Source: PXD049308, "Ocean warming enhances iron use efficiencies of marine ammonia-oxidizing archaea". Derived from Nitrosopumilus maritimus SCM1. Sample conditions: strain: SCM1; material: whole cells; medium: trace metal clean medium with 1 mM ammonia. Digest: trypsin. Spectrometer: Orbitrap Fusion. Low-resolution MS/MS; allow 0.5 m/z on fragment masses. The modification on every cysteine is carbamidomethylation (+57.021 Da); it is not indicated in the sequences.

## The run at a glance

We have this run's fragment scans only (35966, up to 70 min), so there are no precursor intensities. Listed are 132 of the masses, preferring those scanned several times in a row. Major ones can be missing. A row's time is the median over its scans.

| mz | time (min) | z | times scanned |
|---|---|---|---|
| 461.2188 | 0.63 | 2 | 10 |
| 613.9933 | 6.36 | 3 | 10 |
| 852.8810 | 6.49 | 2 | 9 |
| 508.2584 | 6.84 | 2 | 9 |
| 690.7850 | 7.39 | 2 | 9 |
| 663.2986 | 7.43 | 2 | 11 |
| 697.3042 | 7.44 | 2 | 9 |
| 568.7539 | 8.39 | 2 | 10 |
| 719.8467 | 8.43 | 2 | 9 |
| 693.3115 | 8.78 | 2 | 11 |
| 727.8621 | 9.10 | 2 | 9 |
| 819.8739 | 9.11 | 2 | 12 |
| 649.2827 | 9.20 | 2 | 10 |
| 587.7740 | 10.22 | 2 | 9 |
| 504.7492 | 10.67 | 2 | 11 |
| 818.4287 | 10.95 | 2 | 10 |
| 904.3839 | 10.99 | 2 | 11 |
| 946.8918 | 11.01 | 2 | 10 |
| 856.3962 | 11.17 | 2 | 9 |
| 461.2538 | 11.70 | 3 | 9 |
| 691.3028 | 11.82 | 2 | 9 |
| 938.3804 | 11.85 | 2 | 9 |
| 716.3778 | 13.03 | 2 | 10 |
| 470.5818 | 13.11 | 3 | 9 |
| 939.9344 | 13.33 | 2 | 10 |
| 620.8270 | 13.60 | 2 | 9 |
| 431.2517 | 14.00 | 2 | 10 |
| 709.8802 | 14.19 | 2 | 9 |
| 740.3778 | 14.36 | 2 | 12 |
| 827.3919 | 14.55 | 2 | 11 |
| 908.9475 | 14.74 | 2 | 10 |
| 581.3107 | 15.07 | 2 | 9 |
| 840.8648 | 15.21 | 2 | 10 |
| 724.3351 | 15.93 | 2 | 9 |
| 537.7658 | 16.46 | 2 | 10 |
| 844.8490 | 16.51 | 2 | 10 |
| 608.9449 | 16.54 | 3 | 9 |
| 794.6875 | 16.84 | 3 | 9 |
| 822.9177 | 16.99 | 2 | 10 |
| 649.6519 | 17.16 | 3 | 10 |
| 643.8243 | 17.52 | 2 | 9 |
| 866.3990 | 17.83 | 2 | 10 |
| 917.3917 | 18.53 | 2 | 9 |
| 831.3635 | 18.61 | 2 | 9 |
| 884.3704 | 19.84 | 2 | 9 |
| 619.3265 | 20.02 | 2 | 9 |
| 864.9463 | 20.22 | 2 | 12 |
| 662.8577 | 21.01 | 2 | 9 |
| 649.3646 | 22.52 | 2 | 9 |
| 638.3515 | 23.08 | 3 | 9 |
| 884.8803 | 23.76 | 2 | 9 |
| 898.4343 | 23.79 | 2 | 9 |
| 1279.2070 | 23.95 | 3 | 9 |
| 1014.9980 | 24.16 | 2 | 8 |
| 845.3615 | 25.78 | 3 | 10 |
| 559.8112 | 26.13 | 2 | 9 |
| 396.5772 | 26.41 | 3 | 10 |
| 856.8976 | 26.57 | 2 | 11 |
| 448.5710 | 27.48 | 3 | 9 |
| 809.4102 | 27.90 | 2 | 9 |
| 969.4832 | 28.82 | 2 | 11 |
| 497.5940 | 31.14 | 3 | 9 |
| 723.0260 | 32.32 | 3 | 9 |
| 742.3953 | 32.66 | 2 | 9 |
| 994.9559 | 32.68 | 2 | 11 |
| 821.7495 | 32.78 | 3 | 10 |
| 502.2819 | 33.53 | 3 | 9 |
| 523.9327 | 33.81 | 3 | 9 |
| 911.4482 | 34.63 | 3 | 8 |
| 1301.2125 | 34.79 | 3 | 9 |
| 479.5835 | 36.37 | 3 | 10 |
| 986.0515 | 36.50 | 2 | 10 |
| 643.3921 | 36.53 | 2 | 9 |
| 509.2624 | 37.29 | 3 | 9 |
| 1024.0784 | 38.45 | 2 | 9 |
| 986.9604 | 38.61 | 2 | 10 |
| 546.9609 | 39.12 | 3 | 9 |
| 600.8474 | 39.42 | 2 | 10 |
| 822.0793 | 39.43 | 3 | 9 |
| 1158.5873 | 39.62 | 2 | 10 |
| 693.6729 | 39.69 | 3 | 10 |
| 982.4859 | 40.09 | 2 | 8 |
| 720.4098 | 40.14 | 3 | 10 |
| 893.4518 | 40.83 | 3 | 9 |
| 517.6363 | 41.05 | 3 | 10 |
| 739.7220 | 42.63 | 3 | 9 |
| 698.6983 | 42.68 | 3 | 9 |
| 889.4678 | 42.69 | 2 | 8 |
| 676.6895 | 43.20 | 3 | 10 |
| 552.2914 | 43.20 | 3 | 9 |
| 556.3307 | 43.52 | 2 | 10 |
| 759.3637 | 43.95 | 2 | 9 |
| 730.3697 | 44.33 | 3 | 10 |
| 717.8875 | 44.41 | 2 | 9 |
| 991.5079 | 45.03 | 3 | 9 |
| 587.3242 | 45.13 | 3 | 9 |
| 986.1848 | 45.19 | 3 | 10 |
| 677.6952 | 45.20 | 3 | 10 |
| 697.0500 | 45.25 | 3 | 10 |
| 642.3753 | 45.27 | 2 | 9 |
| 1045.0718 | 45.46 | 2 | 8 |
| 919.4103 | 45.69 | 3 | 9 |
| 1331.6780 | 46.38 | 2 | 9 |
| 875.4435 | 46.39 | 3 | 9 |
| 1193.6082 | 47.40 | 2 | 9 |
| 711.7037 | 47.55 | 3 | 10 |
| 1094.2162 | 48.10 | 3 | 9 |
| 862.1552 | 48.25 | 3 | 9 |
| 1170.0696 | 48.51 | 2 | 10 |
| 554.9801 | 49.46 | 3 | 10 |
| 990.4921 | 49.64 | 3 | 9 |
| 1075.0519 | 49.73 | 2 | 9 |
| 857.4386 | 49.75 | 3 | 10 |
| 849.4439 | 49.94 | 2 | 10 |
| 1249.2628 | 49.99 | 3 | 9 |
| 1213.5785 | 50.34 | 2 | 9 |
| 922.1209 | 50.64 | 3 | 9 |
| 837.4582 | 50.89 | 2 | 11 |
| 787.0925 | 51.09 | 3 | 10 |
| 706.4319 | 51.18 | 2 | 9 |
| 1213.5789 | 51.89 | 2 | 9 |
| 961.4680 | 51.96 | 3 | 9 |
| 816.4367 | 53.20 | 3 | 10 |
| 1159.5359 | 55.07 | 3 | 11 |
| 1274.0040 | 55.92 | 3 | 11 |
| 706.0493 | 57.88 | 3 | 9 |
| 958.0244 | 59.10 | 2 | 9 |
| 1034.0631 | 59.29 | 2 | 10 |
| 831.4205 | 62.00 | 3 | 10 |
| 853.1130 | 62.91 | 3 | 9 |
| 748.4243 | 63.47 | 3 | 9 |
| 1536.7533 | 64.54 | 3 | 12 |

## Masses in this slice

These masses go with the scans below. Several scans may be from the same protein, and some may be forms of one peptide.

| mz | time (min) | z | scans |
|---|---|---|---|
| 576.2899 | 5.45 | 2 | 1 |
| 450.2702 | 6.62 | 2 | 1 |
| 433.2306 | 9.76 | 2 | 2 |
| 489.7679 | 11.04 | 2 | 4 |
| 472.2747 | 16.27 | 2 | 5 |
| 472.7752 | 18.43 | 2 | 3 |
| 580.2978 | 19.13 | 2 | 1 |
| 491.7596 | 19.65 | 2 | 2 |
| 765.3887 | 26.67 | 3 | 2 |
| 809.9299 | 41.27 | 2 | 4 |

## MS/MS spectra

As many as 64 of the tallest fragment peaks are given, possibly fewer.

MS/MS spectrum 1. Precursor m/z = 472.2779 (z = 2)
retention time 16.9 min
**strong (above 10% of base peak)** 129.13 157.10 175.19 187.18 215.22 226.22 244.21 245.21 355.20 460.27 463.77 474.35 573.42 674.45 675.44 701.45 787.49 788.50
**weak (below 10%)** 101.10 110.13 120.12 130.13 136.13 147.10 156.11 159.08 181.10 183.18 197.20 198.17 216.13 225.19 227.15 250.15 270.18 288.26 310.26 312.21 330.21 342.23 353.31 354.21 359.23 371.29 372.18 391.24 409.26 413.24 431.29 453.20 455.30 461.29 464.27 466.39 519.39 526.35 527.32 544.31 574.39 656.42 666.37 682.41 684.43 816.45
Peak annotations: y1 = 147.10, y2 = 244.21, y3 = 359.23, y4 = 460.27, y5 = 573.42, y6 = 674.45, y7 = 787.49, b2 = 157.10, b3 = 270.18, b4 = 371.29, y2-H2O = 226.22, y3-NH3 = 342.23, y6-H2O = 656.42, b4-H2O = 353.31, b5-H2O = 466.39, b7-H2O = 682.41, a2 = 129.13, prec-H2O++ = 463.77, y4 iso1 = 461.29, y5 iso1 = 574.39, y6 iso1 = 675.44, y7 iso1 = 788.50
Matches:
- GVITLTDPK: confident, 99%
From: Polysaccharide biosynthesis protein CapD (Nmar_0146, A9A1S5)

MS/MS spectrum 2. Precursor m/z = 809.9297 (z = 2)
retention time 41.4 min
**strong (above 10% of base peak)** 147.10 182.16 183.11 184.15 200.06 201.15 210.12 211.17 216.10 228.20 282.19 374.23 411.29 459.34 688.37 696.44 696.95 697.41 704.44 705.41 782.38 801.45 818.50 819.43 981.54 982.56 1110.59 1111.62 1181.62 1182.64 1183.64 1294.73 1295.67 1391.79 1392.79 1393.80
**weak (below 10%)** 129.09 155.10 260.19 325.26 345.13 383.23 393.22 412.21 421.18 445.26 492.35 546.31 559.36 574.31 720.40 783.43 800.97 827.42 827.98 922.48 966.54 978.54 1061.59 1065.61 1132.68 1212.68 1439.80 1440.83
Peak annotations: y1 = 147.10, y2 = 260.19, y6 = 704.44, y7 = 818.50, y8 = 981.54, y9 = 1110.59, y10 = 1181.62, y11 = 1294.73, y12 = 1391.79, y12++ = 696.44, b2 = 228.20, b3 = 325.26, y1-H2O = 129.09, b2-H2O = 210.12, b2-NH3 = 211.17, b4-NH3 = 421.18, b5-NH3 = 492.35, a2 = 200.06, prec-H2O++ = 800.97, y6 iso1 = 705.41, y8 iso1 = 982.56, y9 iso1 = 1111.62, y10 iso1 = 1182.64, y11 iso1 = 1295.67
Matches:
- QVPIAEYNPFEAIK: confident, 98%
From: Polysaccharide biosynthesis protein CapD (Nmar_0146, A9A1S5)

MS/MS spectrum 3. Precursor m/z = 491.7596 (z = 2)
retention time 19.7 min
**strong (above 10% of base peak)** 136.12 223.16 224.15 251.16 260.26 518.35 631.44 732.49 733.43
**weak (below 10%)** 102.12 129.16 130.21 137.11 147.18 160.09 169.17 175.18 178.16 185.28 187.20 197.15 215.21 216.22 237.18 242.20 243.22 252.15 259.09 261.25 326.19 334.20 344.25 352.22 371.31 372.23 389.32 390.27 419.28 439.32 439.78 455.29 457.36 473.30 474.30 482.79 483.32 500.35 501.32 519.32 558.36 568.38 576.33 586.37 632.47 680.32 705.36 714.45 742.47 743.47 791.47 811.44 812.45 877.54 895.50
Peak annotations: y1 = 147.18, y2 = 260.26, y3 = 389.32, y4 = 518.35, y5 = 631.44, y6 = 732.49, b2 = 251.16, b3 = 352.22, y1-H2O = 129.16, y2-NH3 = 243.22, y3-H2O = 371.31, y3-NH3 = 372.23, y4-H2O = 500.35, y6-H2O = 714.45, b3-H2O = 334.20, a2 = 223.16, prec-H2O++ = 482.79, imm. Y = 136.12, y3 iso1 = 390.27, y4 iso1 = 519.32, y5 iso1 = 632.47, y6 iso1 = 733.43
Matches:
- SYTLEELK: confident, 99%
From: Polysaccharide biosynthesis protein CapD (Nmar_0146, A9A1S5)

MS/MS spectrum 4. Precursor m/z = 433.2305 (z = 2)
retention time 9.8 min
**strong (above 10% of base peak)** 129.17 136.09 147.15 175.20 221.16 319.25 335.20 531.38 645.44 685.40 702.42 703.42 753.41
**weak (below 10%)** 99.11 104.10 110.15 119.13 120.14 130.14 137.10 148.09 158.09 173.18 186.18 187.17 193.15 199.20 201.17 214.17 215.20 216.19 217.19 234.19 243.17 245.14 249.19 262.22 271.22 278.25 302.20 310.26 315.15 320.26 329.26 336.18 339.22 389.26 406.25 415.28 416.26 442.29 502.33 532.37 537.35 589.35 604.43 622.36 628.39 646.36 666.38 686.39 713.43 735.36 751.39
Peak annotations: y1 = 175.20, y2 = 262.22, y3 = 319.25, y5 = 531.38, y6 = 645.44, y7 = 702.42, b2 = 221.16, b3 = 335.20, b6 = 604.43, y2-NH3 = 245.14, y3-NH3 = 302.20, y4-NH3 = 415.28, y6-NH3 = 628.39, y7-NH3 = 685.40, a2 = 193.15, a4 = 406.25, y5 iso1 = 532.37, y6 iso1 = 646.36, y7-NH3 iso1 = 686.39, y7 iso1 = 703.42
Matches:
- YGNVLGSR: confident, 99%
From: Polysaccharide biosynthesis protein CapD (Nmar_0146, A9A1S5)

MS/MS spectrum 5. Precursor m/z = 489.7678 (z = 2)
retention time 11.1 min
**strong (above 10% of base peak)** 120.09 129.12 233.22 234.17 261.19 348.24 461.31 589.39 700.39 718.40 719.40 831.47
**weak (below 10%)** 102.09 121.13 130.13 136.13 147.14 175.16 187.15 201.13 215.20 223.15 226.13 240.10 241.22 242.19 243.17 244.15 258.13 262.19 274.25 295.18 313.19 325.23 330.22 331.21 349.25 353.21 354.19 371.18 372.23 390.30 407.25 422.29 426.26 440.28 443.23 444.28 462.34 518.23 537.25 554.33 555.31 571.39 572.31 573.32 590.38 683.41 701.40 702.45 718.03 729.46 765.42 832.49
Peak annotations: y1 = 147.14, y3 = 348.24, y4 = 461.31, y5 = 589.39, y6 = 718.40, y7 = 831.47, b3 = 390.30, b4 = 518.23, b7 = 832.49, y1-H2O = 129.12, y3-H2O = 330.22, y3-NH3 = 331.21, y4-H2O = 443.23, y5-H2O = 571.39, y5-NH3 = 572.31, a2 = 233.22, y2 or b2 = 261.19, b6-H2O or y6-H2O = 700.39, y4 iso1 = 462.34, y5 iso1 = 590.38, y6 iso1 = 719.40
Matches:
- FIEQISNK: confident, 99%
From: Polysaccharide biosynthesis protein CapD (Nmar_0146, A9A1S5)

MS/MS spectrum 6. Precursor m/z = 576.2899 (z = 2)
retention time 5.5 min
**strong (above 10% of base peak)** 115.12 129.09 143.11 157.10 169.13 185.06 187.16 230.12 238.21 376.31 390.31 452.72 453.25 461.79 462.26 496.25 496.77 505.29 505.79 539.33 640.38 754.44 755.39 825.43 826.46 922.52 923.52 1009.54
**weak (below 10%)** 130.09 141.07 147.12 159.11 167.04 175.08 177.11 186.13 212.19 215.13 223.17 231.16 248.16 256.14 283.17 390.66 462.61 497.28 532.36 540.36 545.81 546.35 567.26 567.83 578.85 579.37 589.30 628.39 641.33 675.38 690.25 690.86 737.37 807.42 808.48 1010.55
Peak annotations: y1 = 147.12, y2 = 248.16, y4 = 376.31, y5 = 539.33, y6 = 640.38, y7 = 754.44, y8 = 825.43, y9 = 922.52, y9++ = 461.79, y10 = 1009.54, y10++ = 505.29, b2 = 143.11, b3 = 230.12, y1-H2O = 129.09, y7-NH3 = 737.37, y8-H2O = 807.42, y8-NH3 = 808.48, y10-H2O++ = 496.25, b3-H2O = 212.19, a2 = 115.12, y5 iso1 = 540.36, y6 iso1 = 641.33, y7 iso1 = 755.39, y8 iso1 = 826.46, y9 iso1 = 923.52, y10 iso1 = 1010.55
Matches:
- AASPANTYGATK: confident, 99%
From: Polysaccharide biosynthesis protein CapD (Nmar_0146, A9A1S5)

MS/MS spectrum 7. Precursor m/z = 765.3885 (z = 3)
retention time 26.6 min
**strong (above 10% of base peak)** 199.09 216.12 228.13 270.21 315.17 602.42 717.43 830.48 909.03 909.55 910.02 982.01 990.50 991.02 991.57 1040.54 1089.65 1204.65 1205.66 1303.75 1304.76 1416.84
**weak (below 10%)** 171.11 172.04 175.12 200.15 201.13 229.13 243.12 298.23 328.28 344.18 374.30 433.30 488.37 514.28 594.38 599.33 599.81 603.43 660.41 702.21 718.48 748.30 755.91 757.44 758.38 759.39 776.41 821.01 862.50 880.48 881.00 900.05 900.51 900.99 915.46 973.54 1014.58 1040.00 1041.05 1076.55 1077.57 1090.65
Peak annotations: y3 = 374.30, y4 = 488.37, y5 = 602.42, y6 = 717.43, y7 = 830.48, y9 = 1089.65, y10 = 1204.65, y11 = 1303.75, y12 = 1416.84, y15++ = 880.48, y16++ = 909.03, y18++ = 1040.00, b2 = 216.12, b3 = 315.17, y14-H2O++ = 821.01, y16-H2O++ = 900.05, b2-NH3 = 199.09, b3-NH3 = 298.23, b9-H2O or y8-NH3 = 973.54, y8 or y17++ = 990.50, y6 iso1 = 718.48
Matches:
- TNVYGTQNLVDVCLDNNVKK: confident, 99%
From: Polysaccharide biosynthesis protein CapD (Nmar_0146, A9A1S5)

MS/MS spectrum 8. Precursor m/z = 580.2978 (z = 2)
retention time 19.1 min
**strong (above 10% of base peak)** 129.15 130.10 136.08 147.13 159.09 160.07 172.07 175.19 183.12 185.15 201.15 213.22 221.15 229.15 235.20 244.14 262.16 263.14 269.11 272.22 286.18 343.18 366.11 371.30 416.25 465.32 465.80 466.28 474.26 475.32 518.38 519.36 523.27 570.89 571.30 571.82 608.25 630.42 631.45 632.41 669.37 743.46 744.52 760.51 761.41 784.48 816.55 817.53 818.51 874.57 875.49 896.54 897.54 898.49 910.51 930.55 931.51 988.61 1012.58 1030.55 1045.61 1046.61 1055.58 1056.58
Peak annotations: y1 = 175.19, y2 = 272.22, y3 = 371.30, y4 = 518.38, y5 = 631.45, y6 = 760.51, y7 = 817.53, y8 = 874.57, y9 = 988.61, y10 = 1045.61, b2 = 172.07, b3 = 286.18, b4 = 343.18, y6-NH3 = 743.46, b3-NH3 = 269.11, prec-H2O++ = 571.30, y4 iso1 = 519.36, y5 iso1 = 632.41, y7 iso1 = 818.51, y8 iso1 = 875.49, y10 iso1 = 1046.61
Matches:
- NGNGGELFVPR: confident, 99%
From: Polysaccharide biosynthesis protein CapD (Nmar_0146, A9A1S5)

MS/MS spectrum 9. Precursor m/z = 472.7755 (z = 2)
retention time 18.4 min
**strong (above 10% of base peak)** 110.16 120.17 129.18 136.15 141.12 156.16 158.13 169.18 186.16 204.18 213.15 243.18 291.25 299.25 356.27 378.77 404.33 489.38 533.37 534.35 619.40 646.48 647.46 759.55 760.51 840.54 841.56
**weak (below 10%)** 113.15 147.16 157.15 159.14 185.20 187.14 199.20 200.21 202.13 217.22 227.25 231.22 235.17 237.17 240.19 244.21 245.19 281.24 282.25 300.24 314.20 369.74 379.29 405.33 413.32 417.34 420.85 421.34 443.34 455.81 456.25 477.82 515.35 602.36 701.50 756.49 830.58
Peak annotations: y1 = 147.16, y2 = 204.18, y3 = 291.25, y4 = 404.33, y5 = 533.37, y6 = 646.48, y7 = 759.55, y8 = 830.58, b2 = 186.16, b3 = 299.25, y1-H2O = 129.18, y5-H2O = 515.35, b2-NH3 = 169.18, b3-H2O = 281.24, b3-NH3 = 282.25, a2 = 158.13, y4 iso1 = 405.33, y5 iso1 = 534.35, y6 iso1 = 647.46, y7 iso1 = 760.51
Matches:
- NAIIELSGK: confident, 99%
From: Polysaccharide biosynthesis protein CapD (Nmar_0146, A9A1S5)

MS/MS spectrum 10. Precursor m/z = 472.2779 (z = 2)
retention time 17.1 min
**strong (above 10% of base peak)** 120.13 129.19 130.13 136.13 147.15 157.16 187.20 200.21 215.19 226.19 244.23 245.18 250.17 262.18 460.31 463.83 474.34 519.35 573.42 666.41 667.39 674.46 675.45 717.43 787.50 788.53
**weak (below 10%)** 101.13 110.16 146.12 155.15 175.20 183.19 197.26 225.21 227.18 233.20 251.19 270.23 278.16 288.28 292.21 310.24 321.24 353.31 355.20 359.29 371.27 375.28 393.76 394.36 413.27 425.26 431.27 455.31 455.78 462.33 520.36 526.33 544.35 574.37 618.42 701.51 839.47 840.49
Same precursor as scan 1 and at about the same time. The peaks in common include scan 1's b4, y1, y2, y3, y4, y5, y6 and y7.
Peak annotations: y1 = 147.15, y2 = 244.23, y3 = 359.29, y4 = 460.31, y5 = 573.42, y6 = 674.46, y7 = 787.50, y7++ = 394.36, b2 = 157.16, b3 = 270.23, b4 = 371.27, y2-H2O = 226.19, b4-H2O = 353.31, a2 = 129.19, y5 iso1 = 574.37, y6 iso1 = 675.45, y7 iso1 = 788.53
Matches:
- GVITLTDPK: confident, 99%
From: Polysaccharide biosynthesis protein CapD (Nmar_0146, A9A1S5)

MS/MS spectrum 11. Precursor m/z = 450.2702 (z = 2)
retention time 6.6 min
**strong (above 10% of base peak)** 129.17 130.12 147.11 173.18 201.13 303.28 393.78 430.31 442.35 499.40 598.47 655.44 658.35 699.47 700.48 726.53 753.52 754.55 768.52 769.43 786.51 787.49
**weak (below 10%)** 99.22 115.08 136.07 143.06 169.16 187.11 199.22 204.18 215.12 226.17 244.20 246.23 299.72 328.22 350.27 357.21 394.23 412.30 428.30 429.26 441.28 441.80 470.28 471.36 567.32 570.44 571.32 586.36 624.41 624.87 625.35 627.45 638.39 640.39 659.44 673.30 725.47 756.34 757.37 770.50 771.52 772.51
Peak annotations: y1 = 147.11, y4 = 430.31, y5 = 586.36, y6 = 699.47, y6++ = 350.27, y7 = 786.51, y7++ = 393.78, b2 = 201.13, b4 = 470.28, b5 = 567.32, b6 = 624.41, b7 = 753.52, y1-H2O = 129.17, y4-H2O = 412.30, y7-H2O = 768.52, y7-NH3 = 769.43, a2 = 173.18, a7 = 725.47, prec-H2O++ = 441.28, y6 iso1 = 700.48, y7-NH3 iso1 = 770.50, y7 iso1 = 787.49
Matches:
- ISLRPGEK: confident, 99%
From: Polysaccharide biosynthesis protein CapD (Nmar_0146, A9A1S5)

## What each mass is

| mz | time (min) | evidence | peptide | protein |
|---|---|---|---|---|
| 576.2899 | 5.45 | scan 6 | AASPANTYGATK | Polysaccharide biosynthesis protein CapD (A9A1S5) |
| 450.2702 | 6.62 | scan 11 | ISLRPGEK | Polysaccharide biosynthesis protein CapD (A9A1S5) |
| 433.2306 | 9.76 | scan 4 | YGNVLGSR | Polysaccharide biosynthesis protein CapD (A9A1S5) |
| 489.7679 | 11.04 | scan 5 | FIEQISNK | Polysaccharide biosynthesis protein CapD (A9A1S5) |
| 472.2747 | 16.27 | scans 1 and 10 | GVITLTDPK | Polysaccharide biosynthesis protein CapD (A9A1S5) |
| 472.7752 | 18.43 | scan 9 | NAIIELSGK | Polysaccharide biosynthesis protein CapD (A9A1S5) |
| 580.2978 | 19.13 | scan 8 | NGNGGELFVPR | Polysaccharide biosynthesis protein CapD (A9A1S5) |
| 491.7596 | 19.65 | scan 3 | SYTLEELK | Polysaccharide biosynthesis protein CapD (A9A1S5) |
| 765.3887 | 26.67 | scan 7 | TNVYGTQNLVDVCLDNNVKK | Polysaccharide biosynthesis protein CapD (A9A1S5) |
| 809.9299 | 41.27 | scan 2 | QVPIAEYNPFEAIK | Polysaccharide biosynthesis protein CapD (A9A1S5) |

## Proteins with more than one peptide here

- Scans 1, 2, 3, 4, 5, 6, 7, 8, 9, 10 and 11: 10 peptides of Polysaccharide biosynthesis protein CapD (Nmar_0146, A9A1S5). These scans cover residues 85-118, 127-138, 164-171, 178-194, 215-225, 228-244 and 251-258 of its 329 residues.